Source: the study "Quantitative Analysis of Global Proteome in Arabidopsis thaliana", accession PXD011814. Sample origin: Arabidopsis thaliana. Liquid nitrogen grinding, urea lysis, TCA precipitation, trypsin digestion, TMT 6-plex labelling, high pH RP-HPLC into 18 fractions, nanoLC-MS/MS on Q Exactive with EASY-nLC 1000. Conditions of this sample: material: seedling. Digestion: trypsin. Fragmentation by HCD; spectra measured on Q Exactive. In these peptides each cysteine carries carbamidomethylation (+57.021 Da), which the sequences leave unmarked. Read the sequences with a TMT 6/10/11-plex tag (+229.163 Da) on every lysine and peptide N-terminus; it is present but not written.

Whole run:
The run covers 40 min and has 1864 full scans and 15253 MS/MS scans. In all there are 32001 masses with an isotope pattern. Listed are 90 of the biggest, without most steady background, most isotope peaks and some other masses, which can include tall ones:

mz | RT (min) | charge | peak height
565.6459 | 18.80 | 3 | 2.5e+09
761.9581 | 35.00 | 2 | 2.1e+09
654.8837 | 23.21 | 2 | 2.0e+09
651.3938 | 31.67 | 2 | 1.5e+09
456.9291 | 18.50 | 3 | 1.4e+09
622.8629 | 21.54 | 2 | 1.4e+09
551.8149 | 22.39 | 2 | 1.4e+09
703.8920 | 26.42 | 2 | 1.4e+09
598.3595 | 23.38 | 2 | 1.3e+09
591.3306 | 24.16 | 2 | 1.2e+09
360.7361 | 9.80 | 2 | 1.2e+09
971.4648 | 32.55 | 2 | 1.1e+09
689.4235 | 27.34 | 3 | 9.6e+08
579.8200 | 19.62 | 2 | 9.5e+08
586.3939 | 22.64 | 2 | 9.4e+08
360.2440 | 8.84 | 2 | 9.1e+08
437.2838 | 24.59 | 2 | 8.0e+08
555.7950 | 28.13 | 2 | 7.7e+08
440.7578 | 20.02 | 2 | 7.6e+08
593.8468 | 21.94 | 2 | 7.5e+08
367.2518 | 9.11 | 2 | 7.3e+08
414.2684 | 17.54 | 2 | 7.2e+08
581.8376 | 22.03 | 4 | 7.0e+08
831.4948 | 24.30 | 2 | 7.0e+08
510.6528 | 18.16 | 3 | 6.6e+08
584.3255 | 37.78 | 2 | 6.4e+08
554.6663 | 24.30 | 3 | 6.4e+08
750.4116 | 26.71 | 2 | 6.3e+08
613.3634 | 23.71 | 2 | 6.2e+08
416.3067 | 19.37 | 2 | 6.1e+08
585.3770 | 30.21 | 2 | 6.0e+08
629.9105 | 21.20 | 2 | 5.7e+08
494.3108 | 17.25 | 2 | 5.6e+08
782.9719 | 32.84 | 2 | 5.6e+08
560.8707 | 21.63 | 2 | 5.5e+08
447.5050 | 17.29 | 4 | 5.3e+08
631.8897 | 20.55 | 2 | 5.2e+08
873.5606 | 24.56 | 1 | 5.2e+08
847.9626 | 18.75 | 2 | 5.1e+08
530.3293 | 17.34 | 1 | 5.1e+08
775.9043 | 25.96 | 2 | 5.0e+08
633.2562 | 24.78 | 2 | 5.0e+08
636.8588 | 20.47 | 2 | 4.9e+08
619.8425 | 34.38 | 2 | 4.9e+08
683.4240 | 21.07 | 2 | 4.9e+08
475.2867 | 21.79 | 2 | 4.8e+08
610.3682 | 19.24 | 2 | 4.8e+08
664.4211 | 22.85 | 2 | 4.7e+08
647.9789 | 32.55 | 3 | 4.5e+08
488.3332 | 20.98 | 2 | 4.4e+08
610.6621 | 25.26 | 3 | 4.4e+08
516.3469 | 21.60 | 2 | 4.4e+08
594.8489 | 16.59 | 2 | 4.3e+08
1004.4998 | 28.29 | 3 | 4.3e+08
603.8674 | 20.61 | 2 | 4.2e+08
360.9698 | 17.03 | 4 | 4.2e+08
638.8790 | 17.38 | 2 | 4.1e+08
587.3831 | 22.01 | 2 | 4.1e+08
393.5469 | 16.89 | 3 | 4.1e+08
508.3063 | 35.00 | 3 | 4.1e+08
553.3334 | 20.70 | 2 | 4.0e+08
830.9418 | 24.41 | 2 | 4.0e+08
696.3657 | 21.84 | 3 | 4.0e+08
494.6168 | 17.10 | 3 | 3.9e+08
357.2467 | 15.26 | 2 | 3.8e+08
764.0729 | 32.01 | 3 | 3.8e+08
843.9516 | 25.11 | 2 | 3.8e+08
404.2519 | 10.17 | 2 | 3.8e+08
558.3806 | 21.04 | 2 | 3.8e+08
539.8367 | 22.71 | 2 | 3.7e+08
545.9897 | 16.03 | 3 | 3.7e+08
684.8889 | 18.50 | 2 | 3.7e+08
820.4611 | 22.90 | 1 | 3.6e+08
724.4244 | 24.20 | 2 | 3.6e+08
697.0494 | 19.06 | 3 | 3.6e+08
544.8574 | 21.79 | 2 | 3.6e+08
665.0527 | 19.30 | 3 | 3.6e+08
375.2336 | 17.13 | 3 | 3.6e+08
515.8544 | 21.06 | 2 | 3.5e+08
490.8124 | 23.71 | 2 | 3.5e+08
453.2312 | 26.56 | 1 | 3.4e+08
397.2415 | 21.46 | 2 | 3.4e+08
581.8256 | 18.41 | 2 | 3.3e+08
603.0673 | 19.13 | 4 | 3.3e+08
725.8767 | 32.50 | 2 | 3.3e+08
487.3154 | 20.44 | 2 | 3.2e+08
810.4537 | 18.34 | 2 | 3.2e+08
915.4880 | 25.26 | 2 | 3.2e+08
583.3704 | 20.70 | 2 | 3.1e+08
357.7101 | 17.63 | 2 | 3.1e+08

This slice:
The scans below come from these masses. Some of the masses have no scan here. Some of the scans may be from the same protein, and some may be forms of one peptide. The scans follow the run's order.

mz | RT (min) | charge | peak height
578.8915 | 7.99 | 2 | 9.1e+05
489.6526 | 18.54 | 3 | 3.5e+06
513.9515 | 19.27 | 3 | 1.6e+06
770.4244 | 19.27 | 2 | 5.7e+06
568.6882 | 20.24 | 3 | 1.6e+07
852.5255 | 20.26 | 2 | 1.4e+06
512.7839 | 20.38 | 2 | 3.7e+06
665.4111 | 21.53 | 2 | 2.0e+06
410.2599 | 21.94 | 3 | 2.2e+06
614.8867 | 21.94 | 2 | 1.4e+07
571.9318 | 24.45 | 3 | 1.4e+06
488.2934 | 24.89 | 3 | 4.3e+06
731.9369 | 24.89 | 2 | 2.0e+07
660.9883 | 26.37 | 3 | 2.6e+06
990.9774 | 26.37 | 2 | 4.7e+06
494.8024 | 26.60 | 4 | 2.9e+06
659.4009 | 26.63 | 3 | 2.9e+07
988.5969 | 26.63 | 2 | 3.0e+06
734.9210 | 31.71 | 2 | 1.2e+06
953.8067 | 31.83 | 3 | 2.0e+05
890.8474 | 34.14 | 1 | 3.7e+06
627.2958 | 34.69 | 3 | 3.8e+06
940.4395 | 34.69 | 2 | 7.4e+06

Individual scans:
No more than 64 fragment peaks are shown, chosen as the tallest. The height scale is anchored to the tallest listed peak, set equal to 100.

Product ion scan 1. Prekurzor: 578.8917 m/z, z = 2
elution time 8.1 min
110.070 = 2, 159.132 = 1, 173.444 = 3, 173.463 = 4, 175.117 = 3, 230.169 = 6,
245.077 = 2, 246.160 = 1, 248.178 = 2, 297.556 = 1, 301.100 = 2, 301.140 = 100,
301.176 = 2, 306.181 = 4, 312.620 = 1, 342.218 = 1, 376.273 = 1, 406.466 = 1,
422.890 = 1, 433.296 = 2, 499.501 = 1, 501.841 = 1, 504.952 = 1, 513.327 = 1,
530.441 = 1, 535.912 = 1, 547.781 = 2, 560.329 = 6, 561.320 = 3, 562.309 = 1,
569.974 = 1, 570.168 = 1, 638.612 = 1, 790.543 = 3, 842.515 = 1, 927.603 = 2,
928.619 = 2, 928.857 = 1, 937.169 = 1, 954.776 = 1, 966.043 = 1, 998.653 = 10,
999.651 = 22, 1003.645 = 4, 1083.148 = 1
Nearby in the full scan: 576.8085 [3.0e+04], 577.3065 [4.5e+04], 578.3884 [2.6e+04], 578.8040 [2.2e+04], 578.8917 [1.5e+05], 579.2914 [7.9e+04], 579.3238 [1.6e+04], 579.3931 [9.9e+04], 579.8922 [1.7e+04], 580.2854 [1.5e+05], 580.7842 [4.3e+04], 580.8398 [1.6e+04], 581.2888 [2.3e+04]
Call: no confident match

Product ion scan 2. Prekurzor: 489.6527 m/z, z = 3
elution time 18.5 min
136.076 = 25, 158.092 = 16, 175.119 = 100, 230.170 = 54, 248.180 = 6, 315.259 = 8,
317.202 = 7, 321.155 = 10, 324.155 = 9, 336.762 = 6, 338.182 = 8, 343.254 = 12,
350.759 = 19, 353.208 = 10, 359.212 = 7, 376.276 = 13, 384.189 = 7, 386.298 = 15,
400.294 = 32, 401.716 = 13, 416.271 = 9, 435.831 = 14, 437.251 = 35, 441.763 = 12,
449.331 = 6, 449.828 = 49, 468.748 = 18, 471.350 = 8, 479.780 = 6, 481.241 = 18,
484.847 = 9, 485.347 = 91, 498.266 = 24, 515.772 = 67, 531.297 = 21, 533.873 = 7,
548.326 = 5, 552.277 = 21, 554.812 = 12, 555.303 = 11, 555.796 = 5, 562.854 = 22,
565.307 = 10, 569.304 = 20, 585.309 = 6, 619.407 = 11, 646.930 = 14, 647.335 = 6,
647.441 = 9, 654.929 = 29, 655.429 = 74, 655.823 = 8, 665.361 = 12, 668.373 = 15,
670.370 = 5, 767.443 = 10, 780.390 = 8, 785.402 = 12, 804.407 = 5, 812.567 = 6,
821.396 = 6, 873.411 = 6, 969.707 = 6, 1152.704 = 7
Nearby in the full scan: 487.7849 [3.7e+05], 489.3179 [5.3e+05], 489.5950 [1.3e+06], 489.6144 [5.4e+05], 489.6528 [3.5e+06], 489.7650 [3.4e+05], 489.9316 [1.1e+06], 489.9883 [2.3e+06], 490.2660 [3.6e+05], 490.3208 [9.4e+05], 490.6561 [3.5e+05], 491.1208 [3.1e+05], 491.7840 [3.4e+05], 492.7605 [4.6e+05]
Call: IKVVAPPER (confident)
Explained peaks:
  175.12 y(1)
  485.35 b(5)^2
  230.17 whole tag
  449.83 b(4)^2
  400.29 b(3)^2
  498.27 y(4)
  562.85 y(8)^2
  552.28 y(5)-NH3
  569.30 y(5)
  350.76 b(2)^2
  481.24 y(4)-NH3
  158.09 y(1)-NH3
  668.37 y(6)
  343.25 b(1)
  767.44 y(7)
  324.16 int(PPE)
  315.26 a(1)
  533.87 b(6)^2
  384.19 y(3)-NH3
Likely also present: SVDRDLDVYR (3+, m/z 489.60): y(2) 338.18, b(2) 416.27, y(3) 437.25, b(3) 531.30, y(5) 665.36, y(6) 780.39

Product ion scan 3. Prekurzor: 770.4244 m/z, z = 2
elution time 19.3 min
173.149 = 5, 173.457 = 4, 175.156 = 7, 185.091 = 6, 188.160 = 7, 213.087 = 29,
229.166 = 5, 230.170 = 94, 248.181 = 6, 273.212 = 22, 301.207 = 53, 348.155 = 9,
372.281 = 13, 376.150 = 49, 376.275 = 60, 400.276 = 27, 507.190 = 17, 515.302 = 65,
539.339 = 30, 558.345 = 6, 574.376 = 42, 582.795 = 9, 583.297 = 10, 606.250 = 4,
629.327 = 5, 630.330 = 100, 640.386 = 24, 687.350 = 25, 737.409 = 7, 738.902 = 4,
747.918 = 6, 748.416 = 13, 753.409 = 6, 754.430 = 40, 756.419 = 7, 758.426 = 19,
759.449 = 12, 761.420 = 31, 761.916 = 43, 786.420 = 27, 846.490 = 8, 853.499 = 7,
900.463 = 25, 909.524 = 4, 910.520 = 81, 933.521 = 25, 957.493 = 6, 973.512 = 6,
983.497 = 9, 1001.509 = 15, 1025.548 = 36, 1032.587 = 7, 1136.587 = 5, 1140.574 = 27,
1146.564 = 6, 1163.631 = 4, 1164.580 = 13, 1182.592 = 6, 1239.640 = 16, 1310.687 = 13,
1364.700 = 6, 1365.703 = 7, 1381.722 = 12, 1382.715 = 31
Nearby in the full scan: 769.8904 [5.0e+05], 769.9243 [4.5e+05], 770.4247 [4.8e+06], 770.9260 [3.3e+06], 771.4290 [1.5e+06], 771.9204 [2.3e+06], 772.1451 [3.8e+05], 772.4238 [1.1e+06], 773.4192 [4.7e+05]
Call: AVDDGVNTYK (confident)
Explained peaks:
  630.33 b(4)
  230.17 whole tag
  910.52 y(6)
  515.30 b(3)
  376.28 y(1)
  301.21 b(1)
  761.92 prec-NH3^2
  754.43 y(4)
  1025.55 y(7)
  761.42 prec-H2O^2
  539.34 y(2)
  400.28 b(2)
  786.42 b(6)
  1140.57 y(8)
  687.35 b(5)
  900.46 b(7)
  640.39 y(3)
  273.21 a(1)
  758.43 a(6)
  1239.64 y(9)
  1001.51 b(8)
  1164.58 b(9)
  372.28 a(2)
  983.50 b(8)-H2O
  853.50 y(5)
  737.41 y(4)-NH3
  1146.56 b(9)-H2O
  973.51 a(8)

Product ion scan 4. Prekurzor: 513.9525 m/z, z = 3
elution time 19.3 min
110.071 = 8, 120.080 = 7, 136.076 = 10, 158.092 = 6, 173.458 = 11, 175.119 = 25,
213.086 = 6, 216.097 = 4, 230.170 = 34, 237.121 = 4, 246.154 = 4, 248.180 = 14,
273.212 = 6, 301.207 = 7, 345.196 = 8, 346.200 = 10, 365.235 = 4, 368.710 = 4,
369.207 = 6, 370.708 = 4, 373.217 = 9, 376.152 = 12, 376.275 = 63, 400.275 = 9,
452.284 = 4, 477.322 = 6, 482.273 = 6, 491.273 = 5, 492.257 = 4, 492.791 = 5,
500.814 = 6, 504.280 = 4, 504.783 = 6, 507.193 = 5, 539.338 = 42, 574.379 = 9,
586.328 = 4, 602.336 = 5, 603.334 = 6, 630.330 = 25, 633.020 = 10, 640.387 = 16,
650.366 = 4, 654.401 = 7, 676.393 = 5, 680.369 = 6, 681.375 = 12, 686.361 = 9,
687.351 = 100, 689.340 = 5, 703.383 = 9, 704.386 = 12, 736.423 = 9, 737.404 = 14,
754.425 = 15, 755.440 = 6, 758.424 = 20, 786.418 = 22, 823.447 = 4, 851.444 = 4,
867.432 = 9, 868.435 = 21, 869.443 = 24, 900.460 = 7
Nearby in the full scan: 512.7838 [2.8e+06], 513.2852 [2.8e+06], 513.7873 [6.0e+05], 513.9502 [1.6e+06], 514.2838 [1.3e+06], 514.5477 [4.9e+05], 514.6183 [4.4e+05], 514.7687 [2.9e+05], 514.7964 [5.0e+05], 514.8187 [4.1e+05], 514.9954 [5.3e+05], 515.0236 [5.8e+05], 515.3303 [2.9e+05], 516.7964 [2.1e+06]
The same neutral mass as scan 3, in a different charge state and at about the same time. Shared peaks include that scan's b(4), b(5), b(6), b(7), y(1), y(2), y(3) and y(4).
Call: AVDDGVNTYK (confident)
Explained peaks:
  687.35 b(5)
  376.28 y(1)
  539.34 y(2)
  230.17 whole tag
  630.33 b(4)
  786.42 b(6)
  758.42 a(6)
  640.39 y(3)
  754.43 y(4)
  737.40 y(4)-NH3
  136.08 immonium Y
  400.28 b(2)
  736.42 y(4)-H2O
  900.46 b(7)
  301.21 b(1)
  369.21 y(4)-NH3^2
  273.21 a(1)
  602.34 a(4)
  368.71 y(4)-H2O^2
  216.10 int(NT)

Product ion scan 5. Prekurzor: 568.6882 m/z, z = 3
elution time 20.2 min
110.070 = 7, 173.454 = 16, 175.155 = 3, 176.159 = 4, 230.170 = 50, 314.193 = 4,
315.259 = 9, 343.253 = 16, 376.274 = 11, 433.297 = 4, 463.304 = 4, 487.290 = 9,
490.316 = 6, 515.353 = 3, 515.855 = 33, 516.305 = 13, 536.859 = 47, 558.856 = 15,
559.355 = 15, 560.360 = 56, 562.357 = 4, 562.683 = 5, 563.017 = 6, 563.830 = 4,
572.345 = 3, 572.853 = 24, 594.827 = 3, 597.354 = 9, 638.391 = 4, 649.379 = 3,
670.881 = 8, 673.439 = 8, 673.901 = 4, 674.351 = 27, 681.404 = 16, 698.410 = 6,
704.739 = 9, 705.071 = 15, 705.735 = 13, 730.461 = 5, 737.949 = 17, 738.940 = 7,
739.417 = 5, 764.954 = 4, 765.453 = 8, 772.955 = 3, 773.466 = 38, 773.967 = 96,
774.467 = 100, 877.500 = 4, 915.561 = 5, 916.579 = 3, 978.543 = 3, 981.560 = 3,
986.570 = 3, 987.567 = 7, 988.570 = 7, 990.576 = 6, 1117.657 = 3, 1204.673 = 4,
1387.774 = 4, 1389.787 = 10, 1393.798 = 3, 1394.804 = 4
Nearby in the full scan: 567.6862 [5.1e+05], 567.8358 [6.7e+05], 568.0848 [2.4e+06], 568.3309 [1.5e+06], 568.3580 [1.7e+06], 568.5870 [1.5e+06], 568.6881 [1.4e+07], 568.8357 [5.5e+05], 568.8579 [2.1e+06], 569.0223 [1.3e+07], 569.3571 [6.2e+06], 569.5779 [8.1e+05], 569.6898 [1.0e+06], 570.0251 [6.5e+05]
Call: LSEDKIPSK (confident)
Explained peaks:
  560.36 y(3)
  230.17 whole tag
  515.86 y(5)^2
  674.35 b(4)
  572.85 b(6)^2
  343.25 b(1)
  681.40 y(8)^2
  516.31 b(5)^2
  376.27 y(1)
  315.26 a(1)
  673.44 y(4)
  563.02 prec-NH3^3
  562.68 prec-H2O^3
  463.30 y(2)

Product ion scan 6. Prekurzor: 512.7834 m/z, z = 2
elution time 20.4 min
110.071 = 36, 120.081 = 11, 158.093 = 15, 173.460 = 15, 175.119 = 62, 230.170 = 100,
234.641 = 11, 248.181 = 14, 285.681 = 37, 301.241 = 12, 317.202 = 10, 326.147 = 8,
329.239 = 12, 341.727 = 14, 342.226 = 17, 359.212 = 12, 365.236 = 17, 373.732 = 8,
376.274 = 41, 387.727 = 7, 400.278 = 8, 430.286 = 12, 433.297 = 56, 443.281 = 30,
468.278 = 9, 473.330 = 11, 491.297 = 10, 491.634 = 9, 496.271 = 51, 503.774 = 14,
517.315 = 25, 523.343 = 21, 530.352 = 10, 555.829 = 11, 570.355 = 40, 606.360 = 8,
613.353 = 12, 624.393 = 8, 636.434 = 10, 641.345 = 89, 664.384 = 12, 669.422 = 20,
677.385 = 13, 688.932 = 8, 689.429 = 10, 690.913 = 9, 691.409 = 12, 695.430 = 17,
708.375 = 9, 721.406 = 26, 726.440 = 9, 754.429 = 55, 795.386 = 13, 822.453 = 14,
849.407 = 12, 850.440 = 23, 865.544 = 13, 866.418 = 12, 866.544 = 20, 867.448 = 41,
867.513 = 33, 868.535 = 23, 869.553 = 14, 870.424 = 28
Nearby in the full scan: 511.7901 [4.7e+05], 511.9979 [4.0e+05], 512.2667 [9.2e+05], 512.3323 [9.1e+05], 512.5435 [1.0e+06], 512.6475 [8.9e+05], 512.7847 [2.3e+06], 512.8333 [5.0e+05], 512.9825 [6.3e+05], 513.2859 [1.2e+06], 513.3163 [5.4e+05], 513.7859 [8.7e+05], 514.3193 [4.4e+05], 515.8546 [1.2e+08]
Call: SLSFGER (confident)
Explained peaks:
  230.17 whole tag
  175.12 y(1)
  721.41 b(5)
  517.32 b(3)
  850.44 b(6)
  158.09 y(1)-NH3
  503.77 prec-H2O^2
  822.45 a(6)
  664.38 b(4)
  430.29 b(2)
  120.08 immonium F
  317.20 b(1)
  708.38 y(6)

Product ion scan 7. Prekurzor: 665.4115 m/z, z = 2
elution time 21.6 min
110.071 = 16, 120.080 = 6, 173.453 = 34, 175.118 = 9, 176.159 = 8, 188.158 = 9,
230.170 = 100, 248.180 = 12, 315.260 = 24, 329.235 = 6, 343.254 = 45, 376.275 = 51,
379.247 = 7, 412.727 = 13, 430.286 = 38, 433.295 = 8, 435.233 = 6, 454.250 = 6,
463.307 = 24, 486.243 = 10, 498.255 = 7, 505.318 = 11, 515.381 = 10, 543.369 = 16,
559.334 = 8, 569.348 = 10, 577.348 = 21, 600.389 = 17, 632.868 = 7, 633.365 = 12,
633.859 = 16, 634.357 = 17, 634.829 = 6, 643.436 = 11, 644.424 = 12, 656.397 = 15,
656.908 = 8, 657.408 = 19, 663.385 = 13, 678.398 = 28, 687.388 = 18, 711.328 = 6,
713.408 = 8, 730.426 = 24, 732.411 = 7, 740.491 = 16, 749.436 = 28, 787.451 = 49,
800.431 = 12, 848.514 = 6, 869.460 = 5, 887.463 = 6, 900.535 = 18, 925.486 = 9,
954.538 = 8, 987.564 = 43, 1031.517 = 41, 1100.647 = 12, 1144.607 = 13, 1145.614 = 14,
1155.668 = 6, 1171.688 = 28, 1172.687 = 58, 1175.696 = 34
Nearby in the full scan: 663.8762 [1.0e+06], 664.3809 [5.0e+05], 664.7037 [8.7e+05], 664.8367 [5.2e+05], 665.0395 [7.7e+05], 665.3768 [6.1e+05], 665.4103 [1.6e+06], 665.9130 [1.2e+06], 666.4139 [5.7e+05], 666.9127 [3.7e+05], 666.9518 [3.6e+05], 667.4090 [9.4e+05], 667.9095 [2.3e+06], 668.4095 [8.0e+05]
Call: ISIGPQEK (confident)
Explained peaks:
  230.17 whole tag
  376.28 y(1)
  787.45 y(5)
  343.25 b(1)
  987.56 y(7)
  430.29 b(2)
  730.43 y(4)
  315.26 a(1)
  900.54 y(6)
  600.39 b(4)
  543.37 b(3)
  656.40 prec-H2O^2
  505.32 y(2)
  515.38 a(3)
  713.41 y(4)-NH3
  954.54 b(7)

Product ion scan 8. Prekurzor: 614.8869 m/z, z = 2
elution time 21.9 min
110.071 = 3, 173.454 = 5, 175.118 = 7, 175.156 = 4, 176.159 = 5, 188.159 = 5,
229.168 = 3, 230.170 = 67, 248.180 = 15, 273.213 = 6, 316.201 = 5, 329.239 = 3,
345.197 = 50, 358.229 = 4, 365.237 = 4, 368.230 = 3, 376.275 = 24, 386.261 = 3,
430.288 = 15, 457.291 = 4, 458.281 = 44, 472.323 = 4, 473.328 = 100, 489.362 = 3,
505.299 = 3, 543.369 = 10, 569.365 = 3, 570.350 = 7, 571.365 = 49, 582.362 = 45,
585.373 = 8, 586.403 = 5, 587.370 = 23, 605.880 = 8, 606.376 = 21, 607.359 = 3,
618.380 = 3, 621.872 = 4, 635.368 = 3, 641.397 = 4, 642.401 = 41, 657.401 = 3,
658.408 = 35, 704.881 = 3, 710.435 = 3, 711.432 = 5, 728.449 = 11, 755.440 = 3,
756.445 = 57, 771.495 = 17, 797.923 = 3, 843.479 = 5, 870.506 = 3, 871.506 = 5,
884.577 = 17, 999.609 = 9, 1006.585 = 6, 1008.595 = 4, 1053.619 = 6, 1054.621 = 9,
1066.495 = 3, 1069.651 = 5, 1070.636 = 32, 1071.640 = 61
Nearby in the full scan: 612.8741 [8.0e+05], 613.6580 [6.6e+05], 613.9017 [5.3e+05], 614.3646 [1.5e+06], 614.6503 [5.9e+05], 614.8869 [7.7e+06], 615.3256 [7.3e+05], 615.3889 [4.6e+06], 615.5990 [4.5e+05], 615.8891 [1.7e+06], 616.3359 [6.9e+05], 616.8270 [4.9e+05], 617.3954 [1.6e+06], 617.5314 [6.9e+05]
Call: DLLANPK (confident)
Explained peaks:
  473.33 y(2)
  230.17 whole tag
  756.45 b(5)
  345.20 b(1)
  571.37 b(3)
  458.28 b(2)
  642.40 b(4)
  658.41 y(4)
  376.28 y(1)
  587.37 y(3)
  606.38 prec-NH3^2
  884.58 y(6)
  771.50 y(5)
  430.29 a(2)
  728.45 a(5)
  543.37 a(3)
  605.88 prec-H2O^2
  569.37 y(3)-H2O
Likely also present: QAVDISPLR (2+, m/z 614.37): y(1) 175.12, y(5) 585.37, b(6) 843.48, y(8) 870.51, b(8) 1053.62

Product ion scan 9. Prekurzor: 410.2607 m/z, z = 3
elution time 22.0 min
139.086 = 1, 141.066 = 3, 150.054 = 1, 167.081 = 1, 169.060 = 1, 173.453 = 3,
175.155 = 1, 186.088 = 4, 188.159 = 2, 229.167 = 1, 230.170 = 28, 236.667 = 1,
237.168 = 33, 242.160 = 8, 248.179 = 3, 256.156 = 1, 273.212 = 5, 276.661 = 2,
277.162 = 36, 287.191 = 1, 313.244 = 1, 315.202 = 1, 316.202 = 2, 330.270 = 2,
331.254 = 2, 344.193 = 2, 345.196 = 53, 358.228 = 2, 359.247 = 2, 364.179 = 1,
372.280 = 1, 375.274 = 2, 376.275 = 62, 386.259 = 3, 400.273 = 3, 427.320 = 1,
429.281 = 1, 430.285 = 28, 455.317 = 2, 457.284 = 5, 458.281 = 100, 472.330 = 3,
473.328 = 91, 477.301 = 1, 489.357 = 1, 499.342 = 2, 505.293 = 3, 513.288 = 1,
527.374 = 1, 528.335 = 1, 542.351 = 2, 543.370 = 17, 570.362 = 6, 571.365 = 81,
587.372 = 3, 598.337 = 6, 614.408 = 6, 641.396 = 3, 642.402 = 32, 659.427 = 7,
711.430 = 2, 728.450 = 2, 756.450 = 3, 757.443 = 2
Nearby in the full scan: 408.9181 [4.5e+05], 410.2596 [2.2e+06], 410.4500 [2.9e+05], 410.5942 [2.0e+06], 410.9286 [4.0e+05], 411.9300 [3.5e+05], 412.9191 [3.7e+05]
Same neutral mass as scan 8, at another charge and at about the same time. Shared peaks include scan 8's b(1), b(2), b(3), b(4), b(5), y(1), y(2) and y(3).
Call: DLLANPK (confident)
Explained peaks:
  458.28 b(2)
  473.33 y(2)
  571.37 b(3)
  376.28 y(1)
  345.20 b(1)
  237.17 y(2)^2
  642.40 b(4)
  230.17 whole tag
  430.29 a(2)
  543.37 a(3)
  614.41 a(4)
  186.09 int(AN)
  756.45 b(5)
  587.37 y(3)
  728.45 a(5)
  455.32 y(2)-H2O
  359.25 y(1)-NH3

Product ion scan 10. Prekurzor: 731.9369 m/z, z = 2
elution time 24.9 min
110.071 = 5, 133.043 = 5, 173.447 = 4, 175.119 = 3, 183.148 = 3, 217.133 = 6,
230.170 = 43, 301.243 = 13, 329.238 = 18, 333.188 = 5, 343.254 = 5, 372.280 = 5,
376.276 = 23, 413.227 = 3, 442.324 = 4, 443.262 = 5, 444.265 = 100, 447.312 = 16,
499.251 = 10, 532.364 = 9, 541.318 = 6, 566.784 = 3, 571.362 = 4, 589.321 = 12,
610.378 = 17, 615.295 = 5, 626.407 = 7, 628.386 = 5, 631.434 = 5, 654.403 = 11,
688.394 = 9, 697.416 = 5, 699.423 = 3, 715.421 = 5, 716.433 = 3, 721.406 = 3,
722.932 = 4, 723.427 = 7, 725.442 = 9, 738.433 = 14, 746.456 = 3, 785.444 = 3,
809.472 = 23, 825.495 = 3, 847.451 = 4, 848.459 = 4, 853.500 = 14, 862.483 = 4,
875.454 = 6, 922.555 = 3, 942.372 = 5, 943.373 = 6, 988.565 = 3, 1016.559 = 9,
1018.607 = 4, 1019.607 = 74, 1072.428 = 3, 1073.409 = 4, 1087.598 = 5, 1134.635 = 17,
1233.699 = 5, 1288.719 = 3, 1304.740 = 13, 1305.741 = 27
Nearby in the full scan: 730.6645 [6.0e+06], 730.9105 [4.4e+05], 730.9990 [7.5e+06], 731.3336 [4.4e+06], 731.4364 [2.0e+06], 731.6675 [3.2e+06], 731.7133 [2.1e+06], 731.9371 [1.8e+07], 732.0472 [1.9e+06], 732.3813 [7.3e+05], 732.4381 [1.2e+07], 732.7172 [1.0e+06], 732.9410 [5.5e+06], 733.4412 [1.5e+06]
Call: VDPIAQYAK (confident)
Explained peaks:
  444.27 b(2)
  1019.61 y(7)
  230.17 whole tag
  376.28 y(1)
  809.47 y(5)
  329.24 b(1)
  610.38 y(3)
  1134.64 y(8)
  447.31 y(2)
  738.43 y(4)
  853.50 b(6)
  301.24 a(1)
  654.40 b(4)
  725.44 b(5)
  1016.56 b(7)
  626.41 a(4)
  723.43 prec-NH3^2
  541.32 b(3)
  1087.60 b(8)
  722.93 prec-H2O^2
  721.41 y(4)-NH3
  922.56 y(6)
  988.57 a(7)

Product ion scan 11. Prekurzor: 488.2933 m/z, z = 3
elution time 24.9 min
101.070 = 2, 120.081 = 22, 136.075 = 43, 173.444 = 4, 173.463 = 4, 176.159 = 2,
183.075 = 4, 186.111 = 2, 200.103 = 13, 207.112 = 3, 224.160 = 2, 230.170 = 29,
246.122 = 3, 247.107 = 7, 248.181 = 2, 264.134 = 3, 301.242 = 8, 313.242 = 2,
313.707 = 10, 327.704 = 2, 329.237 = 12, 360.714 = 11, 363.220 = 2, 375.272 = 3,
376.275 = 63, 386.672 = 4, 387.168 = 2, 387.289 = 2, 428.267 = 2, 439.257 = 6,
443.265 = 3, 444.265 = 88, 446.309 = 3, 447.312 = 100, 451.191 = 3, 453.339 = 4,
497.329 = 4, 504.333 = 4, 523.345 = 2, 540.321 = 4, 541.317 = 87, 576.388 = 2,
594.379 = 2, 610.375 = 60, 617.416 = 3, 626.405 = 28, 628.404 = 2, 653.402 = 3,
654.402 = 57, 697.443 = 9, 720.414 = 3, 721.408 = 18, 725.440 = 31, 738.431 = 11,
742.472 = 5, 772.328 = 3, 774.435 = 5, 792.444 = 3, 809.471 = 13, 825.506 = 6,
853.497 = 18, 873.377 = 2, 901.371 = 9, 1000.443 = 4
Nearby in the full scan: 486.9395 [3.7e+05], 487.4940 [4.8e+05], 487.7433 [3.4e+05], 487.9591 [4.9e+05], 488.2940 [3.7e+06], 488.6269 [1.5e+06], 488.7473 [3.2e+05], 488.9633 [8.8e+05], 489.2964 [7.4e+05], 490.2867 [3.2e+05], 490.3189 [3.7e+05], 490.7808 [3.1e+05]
Same neutral mass as scan 10, at another charge and at about the same time. Recurring here: that scan's b(4), b(5), b(6), y(1), y(2), y(3), y(4) and y(5).
Call: VDPIAQYAK (confident)
Explained peaks:
  447.31 y(2)
  444.27 b(2)
  541.32 b(3)
  376.28 y(1)
  610.38 y(3)
  654.40 b(4)
  136.08 immonium Y
  725.44 b(5)
  230.17 whole tag
  626.41 a(4)
  721.41 y(4)-NH3
  853.50 b(6)
  809.47 y(5)
  200.10 int(AQ)
  329.24 b(1)
  738.43 y(4)
  697.44 a(5)
  301.24 a(1)
  825.51 a(6)
  792.44 y(5)-NH3
  101.07 immonium Q
  224.16 y(2)^2

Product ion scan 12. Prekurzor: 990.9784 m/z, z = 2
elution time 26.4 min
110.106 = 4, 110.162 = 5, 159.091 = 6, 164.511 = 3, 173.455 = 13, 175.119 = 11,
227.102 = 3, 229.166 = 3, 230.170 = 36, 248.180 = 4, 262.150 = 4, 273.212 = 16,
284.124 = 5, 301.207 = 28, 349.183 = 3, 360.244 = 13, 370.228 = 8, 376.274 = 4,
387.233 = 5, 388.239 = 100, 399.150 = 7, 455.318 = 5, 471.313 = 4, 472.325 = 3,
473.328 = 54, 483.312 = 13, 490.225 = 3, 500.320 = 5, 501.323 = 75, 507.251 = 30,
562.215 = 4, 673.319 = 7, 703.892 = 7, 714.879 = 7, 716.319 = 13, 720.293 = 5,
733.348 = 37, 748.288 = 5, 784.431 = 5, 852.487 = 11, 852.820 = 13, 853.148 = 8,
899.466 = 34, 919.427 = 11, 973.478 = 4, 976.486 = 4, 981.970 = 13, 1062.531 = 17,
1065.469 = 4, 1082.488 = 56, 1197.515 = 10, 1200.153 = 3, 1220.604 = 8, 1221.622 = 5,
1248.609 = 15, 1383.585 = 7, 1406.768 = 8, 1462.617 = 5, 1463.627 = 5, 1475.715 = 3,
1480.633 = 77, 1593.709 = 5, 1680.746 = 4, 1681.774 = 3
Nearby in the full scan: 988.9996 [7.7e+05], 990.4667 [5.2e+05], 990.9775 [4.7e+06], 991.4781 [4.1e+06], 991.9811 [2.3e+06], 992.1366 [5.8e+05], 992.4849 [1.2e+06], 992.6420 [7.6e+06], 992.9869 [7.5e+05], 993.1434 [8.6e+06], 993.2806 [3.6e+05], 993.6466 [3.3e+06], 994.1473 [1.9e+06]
Call: ASIPGEDYWPEGTSSR (confident)
Explained peaks:
  388.24 b(2)
  1480.63 y(13)
  501.32 b(3)
  1082.49 y(9)
  473.33 a(3)
  733.35 y(7)
  230.17 whole tag
  899.47 b(7)
  507.25 y(5)
  301.21 b(1)
  1062.53 b(8)
  273.21 a(1)
  1248.61 b(9)
  360.24 a(2)
  981.97 prec-H2O^2
  483.31 b(3)-H2O
  716.32 y(7)-NH3
  919.43 y(8)
  175.12 y(1)
  1197.52 y(10)
  370.23 b(2)-H2O
  399.15 int(PGED)
  1383.59 y(12)
  159.09 immonium W
  284.12 int(PGE)
  748.29 int(PGEDYW)
  1463.63 y(13)-H2O 13C
  1462.62 y(13)-H2O
  1593.71 y(14)
  562.22 int(PGEDY)
  1065.47 y(9)-NH3
  262.15 y(2)
  1680.75 y(15)
  349.18 y(3)
  227.10 int(PE)
  490.23 y(5)-NH3

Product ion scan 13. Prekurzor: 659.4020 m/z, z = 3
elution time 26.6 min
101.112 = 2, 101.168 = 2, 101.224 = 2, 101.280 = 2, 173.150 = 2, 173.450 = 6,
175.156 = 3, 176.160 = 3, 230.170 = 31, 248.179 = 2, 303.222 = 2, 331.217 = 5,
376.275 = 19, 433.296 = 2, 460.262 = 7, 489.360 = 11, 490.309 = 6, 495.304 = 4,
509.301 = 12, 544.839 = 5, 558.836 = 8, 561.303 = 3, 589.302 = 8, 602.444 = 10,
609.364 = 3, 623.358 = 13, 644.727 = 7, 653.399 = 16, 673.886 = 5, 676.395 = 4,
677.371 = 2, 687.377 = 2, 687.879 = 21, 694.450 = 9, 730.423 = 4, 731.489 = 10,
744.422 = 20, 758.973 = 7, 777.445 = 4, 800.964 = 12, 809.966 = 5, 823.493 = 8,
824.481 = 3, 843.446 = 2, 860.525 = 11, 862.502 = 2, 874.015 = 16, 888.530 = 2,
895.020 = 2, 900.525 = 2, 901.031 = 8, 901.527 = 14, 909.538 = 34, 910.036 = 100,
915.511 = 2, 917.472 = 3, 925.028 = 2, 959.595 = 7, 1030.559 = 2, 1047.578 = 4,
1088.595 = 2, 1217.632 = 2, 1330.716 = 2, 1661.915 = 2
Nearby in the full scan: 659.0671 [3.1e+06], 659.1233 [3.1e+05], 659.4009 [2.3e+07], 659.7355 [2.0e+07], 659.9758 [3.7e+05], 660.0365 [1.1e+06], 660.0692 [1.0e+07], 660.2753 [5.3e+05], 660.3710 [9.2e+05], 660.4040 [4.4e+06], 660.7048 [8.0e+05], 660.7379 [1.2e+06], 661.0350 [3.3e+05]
Call: TEEAKVEELIK (confident)
Explained peaks:
  230.17 whole tag
  687.88 b(8)^2
  744.42 b(9)^2
  376.28 y(1)
  653.40 prec-H2O^3
  623.36 b(7)^2
  800.96 b(10)^2
  509.30 b(5)^2
  489.36 y(2)
  860.53 y(5)
  731.49 y(4)
  602.44 y(3)
  694.45 y(8)^2
  589.30 b(3)
  558.84 b(6)^2
  823.49 y(10)^2
  959.60 y(6)
  460.26 b(2)
  758.97 y(9)^2
  331.22 b(1)
  561.30 a(3)
  303.22 a(1)

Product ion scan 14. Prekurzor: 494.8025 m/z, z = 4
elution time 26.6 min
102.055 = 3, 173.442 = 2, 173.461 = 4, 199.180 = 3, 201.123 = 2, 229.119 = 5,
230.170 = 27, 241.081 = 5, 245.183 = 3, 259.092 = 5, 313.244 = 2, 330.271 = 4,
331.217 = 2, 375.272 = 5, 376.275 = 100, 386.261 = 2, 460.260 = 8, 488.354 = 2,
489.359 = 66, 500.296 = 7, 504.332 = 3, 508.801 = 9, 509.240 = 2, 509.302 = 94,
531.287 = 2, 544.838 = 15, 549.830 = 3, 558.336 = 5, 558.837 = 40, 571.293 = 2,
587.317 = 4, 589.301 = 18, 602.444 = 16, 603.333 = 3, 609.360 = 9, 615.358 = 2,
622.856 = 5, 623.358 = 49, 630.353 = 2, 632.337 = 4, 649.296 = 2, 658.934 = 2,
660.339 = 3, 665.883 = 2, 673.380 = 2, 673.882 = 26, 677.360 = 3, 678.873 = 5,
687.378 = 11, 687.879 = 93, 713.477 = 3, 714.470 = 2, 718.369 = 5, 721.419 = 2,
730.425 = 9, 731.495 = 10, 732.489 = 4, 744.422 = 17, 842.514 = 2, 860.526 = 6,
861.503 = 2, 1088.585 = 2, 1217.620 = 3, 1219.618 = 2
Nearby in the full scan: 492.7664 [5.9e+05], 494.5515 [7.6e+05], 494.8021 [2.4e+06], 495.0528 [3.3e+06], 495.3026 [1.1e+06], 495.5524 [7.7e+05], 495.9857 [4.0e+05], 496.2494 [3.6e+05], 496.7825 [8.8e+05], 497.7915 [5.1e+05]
Same neutral mass as scan 13, in a different charge state and at about the same time. The peaks in common include scan 13's b(6)^2, b(7)^2, b(8)^2, b(9)^2, y(1), y(2), y(3) and y(5).
Call: TEEAKVEELIK (confident)
Explained peaks:
  376.28 y(1)
  509.30 b(5)^2
  687.88 b(8)^2
  489.36 y(2)
  623.36 b(7)^2
  558.84 b(6)^2
  230.17 whole tag
  589.30 b(3)
  744.42 b(9)^2
  602.44 y(3)
  460.26 b(2)
  500.30 b(5)-H2O^2
  860.53 y(5)
  259.09 int(EE)
  241.08 int(EE-H2O)
  229.12 int(VE)
  678.87 b(8)-H2O^2
  660.34 b(4)
  245.18 y(2)^2
  713.48 y(4)-H2O
  549.83 b(6)-H2O^2
  102.06 immonium E
  331.22 b(1)
  842.51 y(5)-H2O
  201.12 int(VE-CO)
  571.29 b(3)-H2O
  658.93 y(7)^2

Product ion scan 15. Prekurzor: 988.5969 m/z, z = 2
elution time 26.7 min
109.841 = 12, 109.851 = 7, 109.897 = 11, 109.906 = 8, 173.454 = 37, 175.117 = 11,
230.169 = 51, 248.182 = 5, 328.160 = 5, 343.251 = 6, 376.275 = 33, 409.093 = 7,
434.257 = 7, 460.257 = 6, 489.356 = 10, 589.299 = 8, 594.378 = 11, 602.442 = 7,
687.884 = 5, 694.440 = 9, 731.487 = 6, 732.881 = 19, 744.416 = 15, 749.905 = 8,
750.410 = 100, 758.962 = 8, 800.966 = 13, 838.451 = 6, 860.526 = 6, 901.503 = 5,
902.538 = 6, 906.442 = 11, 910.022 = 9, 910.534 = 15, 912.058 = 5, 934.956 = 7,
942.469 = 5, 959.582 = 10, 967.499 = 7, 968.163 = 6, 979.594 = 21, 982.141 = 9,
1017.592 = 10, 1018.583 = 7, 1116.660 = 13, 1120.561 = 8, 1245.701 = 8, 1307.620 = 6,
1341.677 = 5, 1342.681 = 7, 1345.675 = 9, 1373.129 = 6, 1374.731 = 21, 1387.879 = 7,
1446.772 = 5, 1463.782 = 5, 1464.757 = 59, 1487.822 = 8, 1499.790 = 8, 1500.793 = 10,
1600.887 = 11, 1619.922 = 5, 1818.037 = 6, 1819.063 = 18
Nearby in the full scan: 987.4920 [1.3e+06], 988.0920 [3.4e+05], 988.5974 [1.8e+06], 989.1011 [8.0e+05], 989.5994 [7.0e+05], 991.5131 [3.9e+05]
The same neutral mass as scan 14, in a different charge state and at about the same time. Recurring here: that scan's b(2), b(3), b(8)^2, b(9)^2, y(1), y(2), y(3) and y(5).
Call: TEEAKVEELIK (confident)
Explained peaks:
  230.17 whole tag
  376.28 y(1)
  979.59 prec-H2O^2
  1374.73 b(8)
  744.42 b(9)^2
  800.97 b(10)^2
  1116.66 b(6)
  1600.89 b(10)
  1017.59 b(5)
  489.36 y(2)
  959.58 y(6)
  694.44 y(8)^2
  758.96 y(9)^2
  1245.70 b(7)
  1487.82 b(9)
  589.30 b(3)
  1387.88 y(8)
  602.44 y(3)
  860.53 y(5)
  460.26 b(2)
  731.49 y(4)
  687.88 b(8)^2

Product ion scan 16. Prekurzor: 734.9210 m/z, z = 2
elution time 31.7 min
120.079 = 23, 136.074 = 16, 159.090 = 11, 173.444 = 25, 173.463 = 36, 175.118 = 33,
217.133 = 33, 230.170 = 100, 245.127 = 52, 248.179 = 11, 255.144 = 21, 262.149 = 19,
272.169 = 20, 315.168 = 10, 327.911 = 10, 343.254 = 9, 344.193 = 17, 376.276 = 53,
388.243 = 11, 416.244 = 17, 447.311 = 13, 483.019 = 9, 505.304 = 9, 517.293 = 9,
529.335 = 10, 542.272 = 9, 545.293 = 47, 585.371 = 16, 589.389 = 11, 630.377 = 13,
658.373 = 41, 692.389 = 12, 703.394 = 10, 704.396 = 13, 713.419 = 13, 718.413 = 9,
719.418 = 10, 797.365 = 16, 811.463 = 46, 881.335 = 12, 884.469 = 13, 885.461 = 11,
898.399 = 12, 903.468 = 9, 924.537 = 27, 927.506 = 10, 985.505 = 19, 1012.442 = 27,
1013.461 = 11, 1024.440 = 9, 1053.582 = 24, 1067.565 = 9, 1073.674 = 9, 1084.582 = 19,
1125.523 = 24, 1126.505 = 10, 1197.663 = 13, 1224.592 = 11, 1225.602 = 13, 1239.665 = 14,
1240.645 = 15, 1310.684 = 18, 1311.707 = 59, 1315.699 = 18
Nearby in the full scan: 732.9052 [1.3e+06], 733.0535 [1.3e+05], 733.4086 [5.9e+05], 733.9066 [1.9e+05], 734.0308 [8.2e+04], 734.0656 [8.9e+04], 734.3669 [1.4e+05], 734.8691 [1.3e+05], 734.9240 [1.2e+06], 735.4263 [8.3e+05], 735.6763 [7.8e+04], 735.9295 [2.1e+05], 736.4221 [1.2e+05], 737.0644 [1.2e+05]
Call: WEIPETVIPR (confident)
Explained peaks:
  230.17 whole tag
  545.29 b(2)
  811.46 y(7)
  658.37 b(3)
  175.12 y(1)
  924.54 y(8)
  1053.58 y(9)
  255.14 y(2)-NH3
  272.17 y(2)
  985.51 b(6)
  1084.58 b(7)
  416.24 b(1)
  585.37 y(5)
  884.47 b(5)
  630.38 a(3)
  1197.66 b(8)
  159.09 immonium W
  517.29 a(2)

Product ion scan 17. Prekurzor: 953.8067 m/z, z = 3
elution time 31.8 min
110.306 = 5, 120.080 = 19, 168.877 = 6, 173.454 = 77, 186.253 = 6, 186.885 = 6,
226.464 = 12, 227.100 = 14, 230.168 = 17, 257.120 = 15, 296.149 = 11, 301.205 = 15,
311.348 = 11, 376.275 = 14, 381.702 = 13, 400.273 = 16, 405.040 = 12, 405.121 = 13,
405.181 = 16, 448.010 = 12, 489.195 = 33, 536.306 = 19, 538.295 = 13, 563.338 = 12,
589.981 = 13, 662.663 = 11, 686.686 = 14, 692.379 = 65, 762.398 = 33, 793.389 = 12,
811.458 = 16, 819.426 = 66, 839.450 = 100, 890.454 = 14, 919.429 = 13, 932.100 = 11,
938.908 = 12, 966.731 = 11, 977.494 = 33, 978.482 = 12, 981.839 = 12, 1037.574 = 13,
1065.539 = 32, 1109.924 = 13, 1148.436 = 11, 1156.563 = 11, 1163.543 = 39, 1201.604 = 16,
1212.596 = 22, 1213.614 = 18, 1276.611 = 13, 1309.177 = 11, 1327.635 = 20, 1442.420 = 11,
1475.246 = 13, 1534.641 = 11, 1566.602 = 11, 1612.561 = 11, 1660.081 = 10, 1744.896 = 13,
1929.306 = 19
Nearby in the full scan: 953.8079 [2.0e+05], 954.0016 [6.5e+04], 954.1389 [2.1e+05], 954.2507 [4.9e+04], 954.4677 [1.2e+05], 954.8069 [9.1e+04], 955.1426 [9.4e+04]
Call: AVYEFPEFDQQIGESAGPECK (probable)
Explained peaks:
  839.45 b(5)
  819.43 y(5)
  692.38 b(4)
  1163.54 y(9)
  489.20 int(PEFD)
  762.40 y(4)
  977.49 y(7)
  1065.54 b(7)
  1212.60 b(8)
  1327.64 b(9)
  536.31 y(2)
  120.08 immonium F
  230.17 whole tag
  400.27 b(2)
  301.21 b(1)
  227.10 int(PE)
  376.28 y(1)
  890.45 y(6)
  381.70 y(4)^2
  563.34 b(3)

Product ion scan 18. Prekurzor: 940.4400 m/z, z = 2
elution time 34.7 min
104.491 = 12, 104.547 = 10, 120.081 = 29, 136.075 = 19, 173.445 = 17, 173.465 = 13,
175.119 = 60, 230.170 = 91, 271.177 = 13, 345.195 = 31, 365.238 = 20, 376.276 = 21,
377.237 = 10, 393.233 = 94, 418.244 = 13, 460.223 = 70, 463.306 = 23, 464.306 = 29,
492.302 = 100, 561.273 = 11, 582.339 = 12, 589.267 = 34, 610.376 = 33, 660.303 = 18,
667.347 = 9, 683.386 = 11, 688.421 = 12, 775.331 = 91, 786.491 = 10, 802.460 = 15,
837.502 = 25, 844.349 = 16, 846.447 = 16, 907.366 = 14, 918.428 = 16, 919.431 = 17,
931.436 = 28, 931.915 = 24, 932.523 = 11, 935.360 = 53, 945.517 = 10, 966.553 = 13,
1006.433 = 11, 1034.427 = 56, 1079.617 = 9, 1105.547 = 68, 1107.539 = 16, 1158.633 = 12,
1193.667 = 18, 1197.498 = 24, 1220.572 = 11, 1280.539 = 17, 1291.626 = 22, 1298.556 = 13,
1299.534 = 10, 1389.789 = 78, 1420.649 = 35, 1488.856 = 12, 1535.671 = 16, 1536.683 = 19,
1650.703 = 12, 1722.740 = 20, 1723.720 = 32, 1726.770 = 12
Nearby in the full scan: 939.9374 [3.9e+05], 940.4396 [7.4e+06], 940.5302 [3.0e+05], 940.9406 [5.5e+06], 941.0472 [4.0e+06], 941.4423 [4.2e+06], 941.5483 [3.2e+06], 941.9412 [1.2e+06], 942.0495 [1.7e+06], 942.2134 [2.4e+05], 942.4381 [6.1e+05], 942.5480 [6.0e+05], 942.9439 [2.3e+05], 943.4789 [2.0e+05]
Call: DDEADCVYTFFLR (confident)
Explained peaks:
  775.33 b(5)
  230.17 whole tag
  460.22 b(2)
  1105.55 y(8)
  175.12 y(1)
  1034.43 b(7)
  935.36 b(6)
  1420.65 y(11)
  589.27 b(3)
  345.20 b(1)
  120.08 immonium F
  931.44 prec-H2O^2
  1197.50 b(8)
  136.08 immonium Y
  1536.68 y(12) 13C
  660.30 b(4)
  1280.54 b(9)-H2O
  1535.67 y(12)
  846.45 y(6)
  907.37 a(6)
  271.18 y(2)-NH3
  418.24 y(3)-NH3
  582.34 y(4)
  1220.57 y(9)
  1006.43 a(7)
  561.27 a(3)
  683.39 y(5)
  945.52 y(7)

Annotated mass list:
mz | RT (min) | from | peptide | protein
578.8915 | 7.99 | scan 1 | not assigned | -
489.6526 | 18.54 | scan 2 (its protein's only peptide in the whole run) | IKVVAPPER | ACT7 (or a close relative) (rests on one peptide)
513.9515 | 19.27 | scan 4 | AVDDGVNTYK | CCT8
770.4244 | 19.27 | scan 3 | AVDDGVNTYK | CCT8
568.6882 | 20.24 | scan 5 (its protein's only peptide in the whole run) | LSEDKIPSK | SYT1 (rests on one peptide)
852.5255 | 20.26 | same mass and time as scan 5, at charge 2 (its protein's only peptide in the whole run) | LSEDKIPSK | SYT1 (rests on one peptide)
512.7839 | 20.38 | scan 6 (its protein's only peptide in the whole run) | SLSFGER | At5g02890 (Q9LYZ6) (rests on one peptide)
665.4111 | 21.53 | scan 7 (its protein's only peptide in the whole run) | ISIGPQEK | Transmembrane protein (A0A178VR57) (rests on one peptide)
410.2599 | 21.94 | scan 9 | DLLANPK | HOZ
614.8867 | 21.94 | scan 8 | DLLANPK | HOZ
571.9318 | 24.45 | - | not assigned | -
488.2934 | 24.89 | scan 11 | VDPIAQYAK | HOZ
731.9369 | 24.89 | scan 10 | VDPIAQYAK | HOZ
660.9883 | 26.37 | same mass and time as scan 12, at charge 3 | ASIPGEDYWPEGTSSR | PTAC12
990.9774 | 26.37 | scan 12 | ASIPGEDYWPEGTSSR | PTAC12
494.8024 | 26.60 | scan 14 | TEEAKVEELIK | CCT8
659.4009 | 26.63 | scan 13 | TEEAKVEELIK | CCT8
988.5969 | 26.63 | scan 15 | TEEAKVEELIK | CCT8
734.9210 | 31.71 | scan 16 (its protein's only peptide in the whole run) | WEIPETVIPR | Maltase (A0A7G2FDZ4) (rests on one peptide)
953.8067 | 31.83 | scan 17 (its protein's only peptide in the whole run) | AVYEFPEFDQQIGESAGPECK | hypothetical protein (A0A7G2F3V5) (rests on one peptide)
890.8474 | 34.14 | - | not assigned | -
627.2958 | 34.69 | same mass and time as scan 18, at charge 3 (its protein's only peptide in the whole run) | DDEADCVYTFFLR | PLAT2 (rests on one peptide)
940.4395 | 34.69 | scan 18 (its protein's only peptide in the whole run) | DDEADCVYTFFLR | PLAT2 (rests on one peptide)

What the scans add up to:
- Scans 3, 4, 13, 14 and 15: 2 peptides of T-complex protein 1 subunit theta (CCT8, Q94K05). These scans cover residues 274-284 and 394-403 of its 549 residues.
- Scans 8, 9, 10 and 11: 2 peptides of Non-canonical heme oxygenase HOZ, chloroplastic (HOZ, Q8LDU1). These scans cover residues 138-144 and 233-241 of its 321 residues.